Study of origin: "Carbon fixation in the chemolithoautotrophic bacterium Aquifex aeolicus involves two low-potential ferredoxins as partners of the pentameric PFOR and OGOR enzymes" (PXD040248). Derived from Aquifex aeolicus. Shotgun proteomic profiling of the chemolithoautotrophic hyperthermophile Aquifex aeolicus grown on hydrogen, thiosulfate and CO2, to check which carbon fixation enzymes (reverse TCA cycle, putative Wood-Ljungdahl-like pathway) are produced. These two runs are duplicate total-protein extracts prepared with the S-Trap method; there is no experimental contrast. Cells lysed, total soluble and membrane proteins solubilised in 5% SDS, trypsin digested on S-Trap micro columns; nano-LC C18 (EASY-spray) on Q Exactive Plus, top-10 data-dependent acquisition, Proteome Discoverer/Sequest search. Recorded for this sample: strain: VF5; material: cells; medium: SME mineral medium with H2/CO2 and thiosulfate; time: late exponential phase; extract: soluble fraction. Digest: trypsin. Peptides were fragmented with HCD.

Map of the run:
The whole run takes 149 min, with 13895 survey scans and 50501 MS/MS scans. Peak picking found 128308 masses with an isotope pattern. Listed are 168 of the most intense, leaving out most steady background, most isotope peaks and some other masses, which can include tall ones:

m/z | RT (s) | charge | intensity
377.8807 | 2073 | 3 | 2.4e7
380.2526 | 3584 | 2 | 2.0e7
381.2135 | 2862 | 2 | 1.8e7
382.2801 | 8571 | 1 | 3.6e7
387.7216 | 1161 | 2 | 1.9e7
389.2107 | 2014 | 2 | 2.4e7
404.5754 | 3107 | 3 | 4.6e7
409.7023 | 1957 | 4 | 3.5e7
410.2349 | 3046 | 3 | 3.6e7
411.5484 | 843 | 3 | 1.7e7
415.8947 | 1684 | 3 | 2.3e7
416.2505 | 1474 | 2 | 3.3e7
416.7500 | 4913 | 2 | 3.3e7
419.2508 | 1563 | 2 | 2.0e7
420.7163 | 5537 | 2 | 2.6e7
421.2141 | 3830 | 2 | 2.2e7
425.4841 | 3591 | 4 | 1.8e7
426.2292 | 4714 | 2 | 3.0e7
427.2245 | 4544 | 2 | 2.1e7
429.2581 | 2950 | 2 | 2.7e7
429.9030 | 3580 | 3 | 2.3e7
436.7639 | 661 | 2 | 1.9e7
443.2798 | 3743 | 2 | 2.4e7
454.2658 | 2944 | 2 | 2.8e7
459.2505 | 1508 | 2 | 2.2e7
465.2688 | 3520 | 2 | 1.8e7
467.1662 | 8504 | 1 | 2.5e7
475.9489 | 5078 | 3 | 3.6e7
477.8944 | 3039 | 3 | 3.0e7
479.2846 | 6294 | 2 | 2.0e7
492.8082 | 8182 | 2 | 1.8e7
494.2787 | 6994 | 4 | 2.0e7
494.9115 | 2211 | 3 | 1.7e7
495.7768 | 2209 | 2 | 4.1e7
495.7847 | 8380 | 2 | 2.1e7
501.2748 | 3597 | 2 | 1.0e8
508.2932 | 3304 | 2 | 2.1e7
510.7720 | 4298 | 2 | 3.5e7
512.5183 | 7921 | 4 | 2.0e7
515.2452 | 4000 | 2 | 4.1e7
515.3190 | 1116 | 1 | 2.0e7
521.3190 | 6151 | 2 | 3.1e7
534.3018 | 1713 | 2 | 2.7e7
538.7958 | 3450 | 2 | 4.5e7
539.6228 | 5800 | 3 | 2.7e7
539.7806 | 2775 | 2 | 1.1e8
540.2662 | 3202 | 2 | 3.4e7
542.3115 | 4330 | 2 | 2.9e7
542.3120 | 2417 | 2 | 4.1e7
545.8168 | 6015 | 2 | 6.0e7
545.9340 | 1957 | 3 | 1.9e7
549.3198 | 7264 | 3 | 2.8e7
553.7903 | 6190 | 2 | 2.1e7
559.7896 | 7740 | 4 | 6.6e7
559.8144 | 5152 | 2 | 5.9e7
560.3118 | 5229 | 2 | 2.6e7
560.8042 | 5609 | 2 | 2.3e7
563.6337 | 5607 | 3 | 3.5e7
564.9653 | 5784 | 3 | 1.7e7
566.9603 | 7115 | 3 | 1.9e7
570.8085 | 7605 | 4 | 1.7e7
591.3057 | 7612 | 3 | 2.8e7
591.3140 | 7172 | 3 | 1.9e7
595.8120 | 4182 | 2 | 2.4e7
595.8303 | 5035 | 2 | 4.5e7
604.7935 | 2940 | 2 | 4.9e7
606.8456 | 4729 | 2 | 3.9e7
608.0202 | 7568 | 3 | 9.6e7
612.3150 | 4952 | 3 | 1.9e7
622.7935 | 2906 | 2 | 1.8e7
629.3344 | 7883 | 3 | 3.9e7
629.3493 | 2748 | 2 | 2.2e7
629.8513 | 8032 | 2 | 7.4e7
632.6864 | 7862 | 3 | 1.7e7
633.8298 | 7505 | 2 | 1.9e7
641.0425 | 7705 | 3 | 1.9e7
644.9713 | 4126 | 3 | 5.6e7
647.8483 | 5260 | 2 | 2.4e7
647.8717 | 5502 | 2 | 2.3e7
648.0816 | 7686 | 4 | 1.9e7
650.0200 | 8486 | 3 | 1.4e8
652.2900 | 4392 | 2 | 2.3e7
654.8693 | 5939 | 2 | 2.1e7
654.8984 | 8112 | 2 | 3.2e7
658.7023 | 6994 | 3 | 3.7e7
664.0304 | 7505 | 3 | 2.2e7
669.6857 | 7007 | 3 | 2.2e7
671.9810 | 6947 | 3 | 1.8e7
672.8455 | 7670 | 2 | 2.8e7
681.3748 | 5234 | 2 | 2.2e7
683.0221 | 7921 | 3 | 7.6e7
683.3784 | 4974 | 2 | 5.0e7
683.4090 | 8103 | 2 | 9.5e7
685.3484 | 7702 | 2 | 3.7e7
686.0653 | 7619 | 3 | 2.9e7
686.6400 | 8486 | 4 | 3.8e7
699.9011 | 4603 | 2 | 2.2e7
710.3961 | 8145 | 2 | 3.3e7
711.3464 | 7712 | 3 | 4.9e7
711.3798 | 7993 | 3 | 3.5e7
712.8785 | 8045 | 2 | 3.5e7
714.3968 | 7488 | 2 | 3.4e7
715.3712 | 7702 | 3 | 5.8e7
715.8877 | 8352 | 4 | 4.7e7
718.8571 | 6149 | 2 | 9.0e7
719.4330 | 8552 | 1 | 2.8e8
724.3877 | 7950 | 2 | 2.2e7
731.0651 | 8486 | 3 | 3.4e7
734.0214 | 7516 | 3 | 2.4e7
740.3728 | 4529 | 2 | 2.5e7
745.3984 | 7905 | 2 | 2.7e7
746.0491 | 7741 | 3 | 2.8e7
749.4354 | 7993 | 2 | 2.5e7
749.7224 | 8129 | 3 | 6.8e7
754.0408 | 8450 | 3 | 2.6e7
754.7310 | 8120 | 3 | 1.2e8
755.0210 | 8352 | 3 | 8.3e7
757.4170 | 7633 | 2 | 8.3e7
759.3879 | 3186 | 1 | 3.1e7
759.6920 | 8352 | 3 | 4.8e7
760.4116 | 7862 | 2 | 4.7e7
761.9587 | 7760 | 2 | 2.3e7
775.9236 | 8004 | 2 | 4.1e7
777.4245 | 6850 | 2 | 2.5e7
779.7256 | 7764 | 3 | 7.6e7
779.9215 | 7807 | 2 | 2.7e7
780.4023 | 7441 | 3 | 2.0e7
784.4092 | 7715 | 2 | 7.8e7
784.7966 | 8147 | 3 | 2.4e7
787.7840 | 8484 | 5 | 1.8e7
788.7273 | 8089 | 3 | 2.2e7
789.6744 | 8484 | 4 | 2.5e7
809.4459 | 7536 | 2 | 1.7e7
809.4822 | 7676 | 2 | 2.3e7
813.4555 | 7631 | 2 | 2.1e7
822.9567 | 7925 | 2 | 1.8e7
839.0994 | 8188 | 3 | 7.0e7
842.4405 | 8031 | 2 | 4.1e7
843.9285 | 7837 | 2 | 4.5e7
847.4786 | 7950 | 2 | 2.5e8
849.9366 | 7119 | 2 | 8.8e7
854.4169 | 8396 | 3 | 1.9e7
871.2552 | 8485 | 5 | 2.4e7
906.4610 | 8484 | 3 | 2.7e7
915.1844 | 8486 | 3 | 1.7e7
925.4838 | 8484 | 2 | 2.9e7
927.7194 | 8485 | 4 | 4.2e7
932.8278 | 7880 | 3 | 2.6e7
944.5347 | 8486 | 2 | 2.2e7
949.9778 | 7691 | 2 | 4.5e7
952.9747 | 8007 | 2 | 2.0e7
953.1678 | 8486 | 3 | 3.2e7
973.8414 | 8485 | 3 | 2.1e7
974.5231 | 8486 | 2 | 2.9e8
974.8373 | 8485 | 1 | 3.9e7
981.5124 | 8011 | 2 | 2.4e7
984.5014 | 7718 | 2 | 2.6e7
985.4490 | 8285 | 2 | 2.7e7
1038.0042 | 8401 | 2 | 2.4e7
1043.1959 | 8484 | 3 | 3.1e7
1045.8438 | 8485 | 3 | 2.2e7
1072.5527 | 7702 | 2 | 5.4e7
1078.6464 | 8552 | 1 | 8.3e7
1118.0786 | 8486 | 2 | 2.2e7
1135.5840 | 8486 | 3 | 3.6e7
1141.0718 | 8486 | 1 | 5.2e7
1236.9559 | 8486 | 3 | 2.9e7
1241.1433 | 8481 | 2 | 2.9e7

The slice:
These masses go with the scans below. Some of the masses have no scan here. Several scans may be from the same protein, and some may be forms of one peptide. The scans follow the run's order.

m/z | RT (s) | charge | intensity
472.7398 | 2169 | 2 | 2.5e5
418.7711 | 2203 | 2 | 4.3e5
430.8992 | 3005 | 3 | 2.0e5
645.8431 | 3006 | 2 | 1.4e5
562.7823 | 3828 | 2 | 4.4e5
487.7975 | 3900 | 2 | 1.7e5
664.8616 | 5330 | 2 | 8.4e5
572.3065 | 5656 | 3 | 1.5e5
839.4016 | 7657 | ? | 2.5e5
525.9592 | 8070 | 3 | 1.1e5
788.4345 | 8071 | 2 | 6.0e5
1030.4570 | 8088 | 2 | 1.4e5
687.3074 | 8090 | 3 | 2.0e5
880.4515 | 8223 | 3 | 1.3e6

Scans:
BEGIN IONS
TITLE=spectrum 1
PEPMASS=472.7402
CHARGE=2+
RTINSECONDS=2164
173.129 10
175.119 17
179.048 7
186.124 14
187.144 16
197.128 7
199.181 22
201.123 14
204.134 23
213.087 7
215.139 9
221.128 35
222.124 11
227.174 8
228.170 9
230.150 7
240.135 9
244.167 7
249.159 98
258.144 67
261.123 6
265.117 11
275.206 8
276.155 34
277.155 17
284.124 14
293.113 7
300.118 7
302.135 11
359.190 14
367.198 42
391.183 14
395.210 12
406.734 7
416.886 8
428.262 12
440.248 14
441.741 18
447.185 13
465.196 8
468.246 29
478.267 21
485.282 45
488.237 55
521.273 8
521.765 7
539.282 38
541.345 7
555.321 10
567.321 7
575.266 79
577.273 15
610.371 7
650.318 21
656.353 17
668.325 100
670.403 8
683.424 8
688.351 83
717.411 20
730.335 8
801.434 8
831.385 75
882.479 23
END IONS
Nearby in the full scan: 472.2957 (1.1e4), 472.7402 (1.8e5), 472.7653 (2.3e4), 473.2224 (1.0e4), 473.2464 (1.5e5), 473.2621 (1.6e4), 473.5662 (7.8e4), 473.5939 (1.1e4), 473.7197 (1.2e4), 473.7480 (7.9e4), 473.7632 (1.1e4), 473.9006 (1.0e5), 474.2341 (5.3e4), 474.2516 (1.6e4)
Plausible peptides:
#1 IYEATYGK 0.99
Fragment matches: 204.13 y2; 367.20 y3; 468.25 y4; 539.28 y5; 668.33 y6; 831.39 y7; 277.16 b2; 186.12 y2-H2O; 521.27 y5-H2O; 650.32 y6-H2O; 249.16 a2; 284.12 internal EAT-H2O; 302.14 internal EAT; 465.20 internal YEAT
Apparently also in the isolation window: SGIISPDEK/2 at m/z 473.25, with 258.14 b3; 276.16 y2; 391.18 y3; 488.24 y4; 575.27 y5; 688.35 y6; 801.43 y7

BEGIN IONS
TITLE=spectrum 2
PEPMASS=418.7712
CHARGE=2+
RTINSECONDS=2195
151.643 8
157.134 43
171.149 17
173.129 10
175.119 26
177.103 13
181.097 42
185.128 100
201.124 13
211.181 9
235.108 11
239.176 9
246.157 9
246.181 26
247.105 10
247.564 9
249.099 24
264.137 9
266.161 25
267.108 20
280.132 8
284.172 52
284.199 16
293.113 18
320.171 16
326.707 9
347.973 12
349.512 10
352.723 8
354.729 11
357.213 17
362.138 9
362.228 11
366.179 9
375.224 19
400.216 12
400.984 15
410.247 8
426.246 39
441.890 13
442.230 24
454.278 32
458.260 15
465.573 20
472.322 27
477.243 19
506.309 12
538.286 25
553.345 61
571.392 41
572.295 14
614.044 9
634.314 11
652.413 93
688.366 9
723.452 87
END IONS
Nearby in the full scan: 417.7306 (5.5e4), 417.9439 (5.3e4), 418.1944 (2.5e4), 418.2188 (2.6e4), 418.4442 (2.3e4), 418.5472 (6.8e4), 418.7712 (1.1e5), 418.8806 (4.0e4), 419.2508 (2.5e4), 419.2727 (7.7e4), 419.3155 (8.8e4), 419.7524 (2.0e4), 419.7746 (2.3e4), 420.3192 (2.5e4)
Plausible peptides:
#1 IAVVGIHK 0.99
Fragment matches: 284.17 y2; 454.28 y4; 553.35 y5; 652.41 y6; 326.71 y6^2; 723.45 y7; 362.23 y7^2; 185.13 b2; 284.20 b3; 266.16 y2-H2O; 157.13 a2

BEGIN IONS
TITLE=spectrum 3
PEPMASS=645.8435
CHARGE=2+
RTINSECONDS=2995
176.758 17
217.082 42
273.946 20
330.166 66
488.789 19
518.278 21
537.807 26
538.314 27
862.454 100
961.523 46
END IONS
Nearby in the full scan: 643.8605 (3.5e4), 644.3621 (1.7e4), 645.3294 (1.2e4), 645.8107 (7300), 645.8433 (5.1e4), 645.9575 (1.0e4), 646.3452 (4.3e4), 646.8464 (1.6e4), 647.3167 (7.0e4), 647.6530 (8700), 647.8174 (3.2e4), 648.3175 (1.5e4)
Plausible peptides:
#1 TDLVSKEELEK 0.90
Fragment matches: 518.28 y4; 862.45 y7; 961.52 y8; 537.81 y9^2; 217.08 b2; 330.17 b3

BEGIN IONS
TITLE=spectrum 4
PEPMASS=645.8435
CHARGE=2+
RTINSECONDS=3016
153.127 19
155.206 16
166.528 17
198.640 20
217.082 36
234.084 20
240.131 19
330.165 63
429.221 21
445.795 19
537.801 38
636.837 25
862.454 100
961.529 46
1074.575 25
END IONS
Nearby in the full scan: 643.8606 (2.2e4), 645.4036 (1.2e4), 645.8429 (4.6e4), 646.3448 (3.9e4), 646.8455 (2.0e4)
Same precursor as scan 3 and at about the same time. The peaks in common include scan 3's b2, b3, y7, y8 and y9^2.
Plausible peptides:
#1 TDLVSKEELEK 0.90
Fragment matches: 862.45 y7; 961.53 y8; 537.80 y9^2; 217.08 b2; 330.17 b3; 636.84 p-H2O^2

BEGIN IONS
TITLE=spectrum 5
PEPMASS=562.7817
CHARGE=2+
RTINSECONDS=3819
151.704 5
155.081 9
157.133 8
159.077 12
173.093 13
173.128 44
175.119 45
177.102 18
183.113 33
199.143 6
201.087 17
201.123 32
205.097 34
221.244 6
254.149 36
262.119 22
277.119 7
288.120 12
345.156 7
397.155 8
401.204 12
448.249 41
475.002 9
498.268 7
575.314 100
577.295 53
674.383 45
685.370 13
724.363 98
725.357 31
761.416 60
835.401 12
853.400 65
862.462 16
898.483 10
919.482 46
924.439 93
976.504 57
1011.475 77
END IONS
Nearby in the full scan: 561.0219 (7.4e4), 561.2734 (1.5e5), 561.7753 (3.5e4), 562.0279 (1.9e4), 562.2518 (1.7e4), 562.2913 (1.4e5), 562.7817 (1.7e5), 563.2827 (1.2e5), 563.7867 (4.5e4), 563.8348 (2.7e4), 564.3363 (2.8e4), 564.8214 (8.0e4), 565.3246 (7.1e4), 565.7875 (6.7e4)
Plausible peptides:
#1 LSAEFESSVR 0.99
Fragment matches: 175.12 y1; 448.25 y4; 577.30 y5; 724.36 y6; 853.40 y7; 924.44 y8; 1011.48 y9; 201.12 b2; 401.20 b4; 835.40 y7-H2O; 183.11 b2-H2O; 254.15 b3-H2O; 173.13 a2; 159.08 internal SA; 173.09 internal AE-CO; 201.09 internal AE; 277.12 internal EF; 288.12 internal SAE
Apparently also in the isolation window: FGGTSVGTLER/2 at m/z 562.29, with 205.10 b2; 262.12 b3; 575.31 y5; 674.38 y6; 761.42 y7; 862.46 y8; 919.48 y9; 976.50 y10

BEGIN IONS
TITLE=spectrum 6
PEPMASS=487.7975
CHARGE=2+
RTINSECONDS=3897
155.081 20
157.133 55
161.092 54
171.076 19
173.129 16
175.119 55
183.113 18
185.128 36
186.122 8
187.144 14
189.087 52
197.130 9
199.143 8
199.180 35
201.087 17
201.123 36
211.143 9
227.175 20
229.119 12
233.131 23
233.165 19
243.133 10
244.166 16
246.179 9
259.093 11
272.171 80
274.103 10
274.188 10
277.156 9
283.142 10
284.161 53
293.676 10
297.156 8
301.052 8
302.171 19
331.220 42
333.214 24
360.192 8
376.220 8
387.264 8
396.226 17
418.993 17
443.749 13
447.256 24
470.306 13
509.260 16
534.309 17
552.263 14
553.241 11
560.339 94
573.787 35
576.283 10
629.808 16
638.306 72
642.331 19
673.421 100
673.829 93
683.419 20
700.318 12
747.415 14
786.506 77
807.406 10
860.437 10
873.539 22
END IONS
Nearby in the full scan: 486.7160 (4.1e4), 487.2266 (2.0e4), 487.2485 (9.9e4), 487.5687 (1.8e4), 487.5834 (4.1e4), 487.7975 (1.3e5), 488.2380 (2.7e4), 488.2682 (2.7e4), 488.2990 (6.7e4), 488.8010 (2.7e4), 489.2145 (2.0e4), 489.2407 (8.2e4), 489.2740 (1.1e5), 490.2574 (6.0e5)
Plausible peptides:
#1 TSLIINSVK 0.99
Fragment matches: 246.18 y2; 333.21 y3; 447.26 y4; 560.34 y5; 673.42 y6; 786.51 y7; 873.54 y8; 189.09 b2; 302.17 b3; 171.08 b2-H2O; 284.16 b3-H2O; 161.09 a2

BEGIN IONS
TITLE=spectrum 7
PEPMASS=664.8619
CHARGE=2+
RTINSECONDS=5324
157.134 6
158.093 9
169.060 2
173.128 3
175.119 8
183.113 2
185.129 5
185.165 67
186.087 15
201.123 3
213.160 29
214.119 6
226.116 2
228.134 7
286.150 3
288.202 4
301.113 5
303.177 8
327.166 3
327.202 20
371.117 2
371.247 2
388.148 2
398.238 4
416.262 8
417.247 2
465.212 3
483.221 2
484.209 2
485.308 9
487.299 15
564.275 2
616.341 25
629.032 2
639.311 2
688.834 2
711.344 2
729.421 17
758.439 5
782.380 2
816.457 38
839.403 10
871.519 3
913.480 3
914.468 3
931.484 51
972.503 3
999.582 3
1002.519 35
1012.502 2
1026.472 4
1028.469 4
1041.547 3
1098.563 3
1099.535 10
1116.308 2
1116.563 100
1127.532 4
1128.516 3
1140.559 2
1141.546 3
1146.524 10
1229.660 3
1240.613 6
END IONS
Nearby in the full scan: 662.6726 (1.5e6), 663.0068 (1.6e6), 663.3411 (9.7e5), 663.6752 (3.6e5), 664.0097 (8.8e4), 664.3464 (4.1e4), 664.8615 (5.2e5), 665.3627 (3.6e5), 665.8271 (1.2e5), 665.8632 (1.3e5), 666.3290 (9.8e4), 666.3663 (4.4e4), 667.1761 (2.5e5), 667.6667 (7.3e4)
Plausible peptides:
#1 VINADSLEAIQR 0.99
Fragment matches: 175.12 y1; 303.18 y2; 416.26 y3; 487.30 y4; 616.34 y5; 729.42 y6; 816.46 y7; 931.48 y8; 1002.52 y9; 1116.56 y10; 213.16 b2; 327.20 b3; 398.24 b4; 158.09 y1-NH3; 286.15 y2-NH3; 1098.56 y10-H2O; 1099.54 y10-NH3; 185.17 a2; 157.13 internal AI-CO; 185.13 internal AI; 186.09 internal NA; 228.13 internal IN; 301.11 internal NAD; 388.15 internal NADS
Apparently also in the isolation window: LSEGAISSVPQLK/2 at m/z 664.87, with 201.12 b2; 485.31 y4; 758.44 y7; 871.52 y8; 999.58 y10

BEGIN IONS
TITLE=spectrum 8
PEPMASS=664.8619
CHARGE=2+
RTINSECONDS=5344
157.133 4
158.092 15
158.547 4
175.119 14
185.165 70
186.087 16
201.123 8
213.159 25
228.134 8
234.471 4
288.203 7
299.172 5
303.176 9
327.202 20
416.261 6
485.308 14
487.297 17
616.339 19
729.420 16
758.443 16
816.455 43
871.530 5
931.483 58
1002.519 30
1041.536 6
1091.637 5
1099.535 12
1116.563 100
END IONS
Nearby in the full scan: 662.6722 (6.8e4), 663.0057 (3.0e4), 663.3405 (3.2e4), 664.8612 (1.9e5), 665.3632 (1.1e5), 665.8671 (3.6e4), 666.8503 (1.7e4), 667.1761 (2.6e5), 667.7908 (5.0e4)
The same precursor as scan 7 and at about the same time. Recurring here: that scan's y3, y4, y5, y6, y7, y8, y9 and y10.
Plausible peptides:
#1 VINADSLEAIQR 0.99
Fragment matches: 175.12 y1; 303.18 y2; 416.26 y3; 487.30 y4; 616.34 y5; 729.42 y6; 816.46 y7; 931.48 y8; 1002.52 y9; 1116.56 y10; 213.16 b2; 327.20 b3; 158.09 y1-NH3; 1099.54 y10-NH3; 185.17 a2; 186.09 internal NA; 201.12 internal SL; 228.13 internal IN; 299.17 internal INA

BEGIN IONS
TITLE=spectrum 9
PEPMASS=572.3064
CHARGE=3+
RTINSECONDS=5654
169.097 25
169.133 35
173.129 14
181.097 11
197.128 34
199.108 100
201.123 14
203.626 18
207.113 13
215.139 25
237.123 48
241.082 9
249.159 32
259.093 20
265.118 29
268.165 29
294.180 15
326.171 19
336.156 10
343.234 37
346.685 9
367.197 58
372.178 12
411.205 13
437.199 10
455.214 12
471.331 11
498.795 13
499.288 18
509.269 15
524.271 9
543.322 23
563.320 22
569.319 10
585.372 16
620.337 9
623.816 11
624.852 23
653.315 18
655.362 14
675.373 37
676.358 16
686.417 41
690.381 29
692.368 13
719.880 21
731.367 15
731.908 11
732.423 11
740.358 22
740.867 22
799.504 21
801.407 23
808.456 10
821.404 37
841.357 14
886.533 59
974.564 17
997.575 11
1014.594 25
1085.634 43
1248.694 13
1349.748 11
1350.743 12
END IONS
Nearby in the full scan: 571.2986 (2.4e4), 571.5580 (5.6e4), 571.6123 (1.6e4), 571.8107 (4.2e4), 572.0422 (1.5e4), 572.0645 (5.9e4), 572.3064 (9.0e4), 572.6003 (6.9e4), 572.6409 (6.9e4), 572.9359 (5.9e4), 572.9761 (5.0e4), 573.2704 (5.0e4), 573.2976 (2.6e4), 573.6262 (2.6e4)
Plausible peptides:
#1 IYEATYGKVPAEVFK 0.99
Fragment matches: 294.18 y2; 197.13 y3^2; 690.38 y6; 974.56 y9; 569.32 y10^2; 655.36 y12^2; 719.88 y13^2; 801.41 y14^2; 653.32 b12-NH3^2; 249.16 a2

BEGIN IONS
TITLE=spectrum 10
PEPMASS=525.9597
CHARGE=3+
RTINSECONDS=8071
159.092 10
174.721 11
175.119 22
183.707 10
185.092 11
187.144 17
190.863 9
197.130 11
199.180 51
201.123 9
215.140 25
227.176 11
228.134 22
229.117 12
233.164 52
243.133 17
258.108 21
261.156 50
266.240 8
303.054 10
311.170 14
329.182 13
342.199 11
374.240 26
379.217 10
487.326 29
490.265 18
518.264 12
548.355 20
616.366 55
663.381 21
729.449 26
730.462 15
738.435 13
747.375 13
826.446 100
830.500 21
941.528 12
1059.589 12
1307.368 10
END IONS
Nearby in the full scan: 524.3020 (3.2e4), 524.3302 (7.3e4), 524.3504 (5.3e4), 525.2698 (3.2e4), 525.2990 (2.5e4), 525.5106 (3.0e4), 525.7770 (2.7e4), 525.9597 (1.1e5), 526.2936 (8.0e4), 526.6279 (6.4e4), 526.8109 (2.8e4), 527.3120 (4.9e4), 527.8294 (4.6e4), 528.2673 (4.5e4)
Plausible peptides:
#1 FIEGAVETLELLNK 0.99
Fragment matches: 374.24 y3; 487.33 y4; 616.37 y5; 729.45 y6; 830.50 y7; 261.16 b2; 518.26 b5; 941.53 y8-H2O; 233.16 a2; 490.27 a5; 228.13 internal GAV; 258.11 internal EGA

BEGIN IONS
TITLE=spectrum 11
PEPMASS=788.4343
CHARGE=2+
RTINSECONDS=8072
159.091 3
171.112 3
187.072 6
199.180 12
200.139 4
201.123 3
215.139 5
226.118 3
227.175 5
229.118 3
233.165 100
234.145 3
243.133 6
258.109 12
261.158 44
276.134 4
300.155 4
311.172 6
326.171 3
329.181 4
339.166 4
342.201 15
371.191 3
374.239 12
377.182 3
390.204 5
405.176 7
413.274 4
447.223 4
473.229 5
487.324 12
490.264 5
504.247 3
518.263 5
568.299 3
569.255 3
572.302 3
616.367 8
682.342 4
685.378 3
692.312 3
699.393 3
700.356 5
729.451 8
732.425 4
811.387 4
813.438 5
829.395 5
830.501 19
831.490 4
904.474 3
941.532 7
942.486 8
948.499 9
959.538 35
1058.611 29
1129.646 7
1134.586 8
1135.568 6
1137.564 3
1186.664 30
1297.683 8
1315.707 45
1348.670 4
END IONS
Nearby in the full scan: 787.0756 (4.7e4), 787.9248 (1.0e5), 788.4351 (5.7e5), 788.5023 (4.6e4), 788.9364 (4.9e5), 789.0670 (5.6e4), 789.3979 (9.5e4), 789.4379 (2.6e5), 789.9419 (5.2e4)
The same neutral mass as scan 10, in a different charge state and at about the same time. Shared peaks include scan 10's b2, b5, y3, y4, y5, y6 and y7.
Plausible peptides:
#1 FIEGAVETLELLNK 0.99
Fragment matches: 374.24 y3; 487.32 y4; 616.37 y5; 729.45 y6; 830.50 y7; 959.54 y8; 1058.61 y9; 1129.65 y10; 1186.66 y11; 261.16 b2; 390.20 b3; 447.22 b4; 518.26 b5; 1315.71 b12; 941.53 y8-H2O; 942.49 b9-H2O; 233.17 a2; 490.26 a5; 171.11 internal AV; 187.07 internal EG; 201.12 internal VE-CO; 215.14 internal TL; 229.12 internal VE; 243.13 internal IE; 258.11 internal EGA; 300.16 internal IEG; 371.19 internal IEGA
Apparently also in the isolation window: IIDVWSEATNLVSK/2 at m/z 787.93, with 227.18 b2; 234.15 y2; 342.20 b3; 732.43 y7; 948.50 y9; 1134.59 y10; 1348.67 y12

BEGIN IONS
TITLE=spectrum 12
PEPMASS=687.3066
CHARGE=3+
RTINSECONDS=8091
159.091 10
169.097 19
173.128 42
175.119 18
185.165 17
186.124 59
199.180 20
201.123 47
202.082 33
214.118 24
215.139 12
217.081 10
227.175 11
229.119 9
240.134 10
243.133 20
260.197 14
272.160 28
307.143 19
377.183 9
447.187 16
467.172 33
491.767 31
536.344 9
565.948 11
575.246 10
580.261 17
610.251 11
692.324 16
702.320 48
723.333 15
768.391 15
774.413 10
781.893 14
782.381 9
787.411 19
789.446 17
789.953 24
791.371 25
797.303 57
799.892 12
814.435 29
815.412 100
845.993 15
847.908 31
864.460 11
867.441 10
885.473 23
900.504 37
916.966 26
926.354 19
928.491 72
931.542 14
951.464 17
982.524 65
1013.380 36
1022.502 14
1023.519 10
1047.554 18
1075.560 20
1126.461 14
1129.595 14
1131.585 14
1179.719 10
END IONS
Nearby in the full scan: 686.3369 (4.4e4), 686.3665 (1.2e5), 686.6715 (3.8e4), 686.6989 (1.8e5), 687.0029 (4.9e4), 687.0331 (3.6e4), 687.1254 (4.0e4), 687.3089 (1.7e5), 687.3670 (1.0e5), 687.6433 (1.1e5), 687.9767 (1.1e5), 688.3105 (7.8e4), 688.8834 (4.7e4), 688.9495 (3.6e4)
Plausible peptides:
#1 NVYSEVLELSEGC[+57.0215]IC[+57.0215]C[+57.0215]K 0.99
Fragment matches: 307.14 y2; 467.17 y3; 580.26 y4; 797.30 y6; 926.35 y7; 1013.38 y8; 1126.46 y9; 214.12 b2; 377.18 b3; 692.32 b6; 1047.55 b9; 447.19 b4-NH3; 575.25 b5-H2O; 787.41 b7-H2O; 186.12 a2
Apparently also in the isolation window: RMVEEGLIFPAYDYLLK/3 at m/z 686.36, with 260.20 y2; 536.34 y4; 702.32 b6; 814.44 y6; 815.41 b7; 885.47 y7; 928.49 b8; 982.52 y8; 1075.56 b9; 1129.60 y9

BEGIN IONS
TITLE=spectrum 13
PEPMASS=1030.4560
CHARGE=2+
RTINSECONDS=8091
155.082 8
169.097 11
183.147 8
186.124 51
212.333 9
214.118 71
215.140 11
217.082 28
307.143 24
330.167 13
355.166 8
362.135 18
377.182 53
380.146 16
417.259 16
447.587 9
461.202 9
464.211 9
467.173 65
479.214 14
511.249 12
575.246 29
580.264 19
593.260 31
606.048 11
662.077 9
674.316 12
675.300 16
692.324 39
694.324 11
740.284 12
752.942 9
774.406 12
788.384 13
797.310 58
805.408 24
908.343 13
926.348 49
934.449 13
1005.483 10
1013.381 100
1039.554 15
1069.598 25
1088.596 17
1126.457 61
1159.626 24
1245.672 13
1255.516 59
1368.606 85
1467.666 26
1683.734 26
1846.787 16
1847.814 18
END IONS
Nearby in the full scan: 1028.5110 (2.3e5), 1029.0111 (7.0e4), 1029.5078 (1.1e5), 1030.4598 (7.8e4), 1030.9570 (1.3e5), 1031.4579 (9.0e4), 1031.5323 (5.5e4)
Same neutral mass as scan 12, at another charge and at about the same time. Recurring here: that scan's b6, y2, y3, y4, y6, y7, y8 and y9.
Plausible peptides:
#1 NVYSEVLELSEGC[+57.0215]IC[+57.0215]C[+57.0215]K 0.99
Fragment matches: 307.14 y2; 467.17 y3; 580.26 y4; 740.28 y5; 797.31 y6; 926.35 y7; 1013.38 y8; 1126.46 y9; 1255.52 y10; 1368.61 y11; 1467.67 y12; 1683.73 y14; 1846.79 y15; 214.12 b2; 377.18 b3; 464.21 b4; 593.26 b5; 692.32 b6; 805.41 b7; 934.45 b8; 908.34 y7-H2O; 575.25 b5-H2O; 674.32 b6-H2O; 675.30 b6-NH3; 788.38 b7-NH3; 186.12 a2; 217.08 internal SE; 330.17 internal ELS; 362.14 internal YSE-H2O; 380.15 internal YSE; 479.21 internal VYSE

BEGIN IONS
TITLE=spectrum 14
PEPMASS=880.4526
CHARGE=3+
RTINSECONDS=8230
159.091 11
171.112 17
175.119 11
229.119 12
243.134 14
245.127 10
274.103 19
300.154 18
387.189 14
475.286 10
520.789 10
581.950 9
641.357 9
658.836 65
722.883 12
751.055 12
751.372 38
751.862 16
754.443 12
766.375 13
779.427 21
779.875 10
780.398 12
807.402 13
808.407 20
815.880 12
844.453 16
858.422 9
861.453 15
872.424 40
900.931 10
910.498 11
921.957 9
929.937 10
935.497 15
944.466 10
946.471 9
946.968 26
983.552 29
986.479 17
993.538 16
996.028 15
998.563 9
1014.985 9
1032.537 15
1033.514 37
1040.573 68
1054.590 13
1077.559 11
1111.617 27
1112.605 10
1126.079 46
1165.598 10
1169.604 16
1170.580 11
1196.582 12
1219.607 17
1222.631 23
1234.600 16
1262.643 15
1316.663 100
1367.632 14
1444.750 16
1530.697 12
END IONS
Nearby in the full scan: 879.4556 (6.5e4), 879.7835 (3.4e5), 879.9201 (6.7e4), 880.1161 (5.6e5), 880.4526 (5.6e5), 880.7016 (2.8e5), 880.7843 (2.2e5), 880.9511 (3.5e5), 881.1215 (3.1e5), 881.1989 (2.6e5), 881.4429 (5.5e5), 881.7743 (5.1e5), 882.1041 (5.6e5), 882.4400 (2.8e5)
Plausible peptides:
#1 IGESPYGTFQIKPPEFWEVVASR isolated at M+2 0.99
Fragment matches: 175.12 y1; 1219.61 y10; 1316.66 y11; 658.84 y11^2; 1444.75 y12; 722.88 y12^2; 779.43 y13^2; 996.03 y17^2; 1077.56 y18^2; 1126.08 y19^2; 1169.60 y20^2; 1262.64 y22^2; 171.11 b2; 300.15 b3; 387.19 b4; 245.13 y2-NH3; 274.10 internal GES; 159.09 immonium W

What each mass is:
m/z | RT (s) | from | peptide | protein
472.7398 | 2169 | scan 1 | IYEATYGK | cobW
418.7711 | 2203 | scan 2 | IAVVGIHK | sor
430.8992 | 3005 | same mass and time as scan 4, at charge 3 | TDLVSKEELEK | cobW
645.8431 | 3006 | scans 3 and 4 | TDLVSKEELEK | cobW
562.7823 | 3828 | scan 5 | LSAEFESSVR | cobW
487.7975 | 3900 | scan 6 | TSLIINSVK | cobW
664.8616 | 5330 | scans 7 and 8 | VINADSLEAIQR | sor
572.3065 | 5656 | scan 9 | IYEATYGKVPAEVFK | cobW
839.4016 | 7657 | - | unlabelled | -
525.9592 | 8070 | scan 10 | FIEGAVETLELLNK | sor
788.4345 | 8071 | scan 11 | FIEGAVETLELLNK | sor
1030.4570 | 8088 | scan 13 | NVYSEVLELSEGC[+57.0215]IC[+57.0215]C[+57.0215]K | cobW
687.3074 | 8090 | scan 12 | NVYSEVLELSEGC[+57.0215]IC[+57.0215]C[+57.0215]K | cobW
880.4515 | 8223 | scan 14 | IGESPYGTFQIKPPEFWEVVASR isolated at M+2 | sor

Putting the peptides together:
- Scans 1, 3, 4, 5, 6, 9, 12 and 13: 6 peptides of Cobalamin synthesis related protein CobW (cobW, O66539). These scans cover residues 16-24, 51-77, 148-158 and 187-201 of its 292 residues.
- Scans 2, 7, 8, 10, 11 and 14: 4 peptides of Sulfur oxygenase reductase (sor, O66762). These scans cover residues 68-79, 179-186, 195-208 and 222-244 of its 333 residues.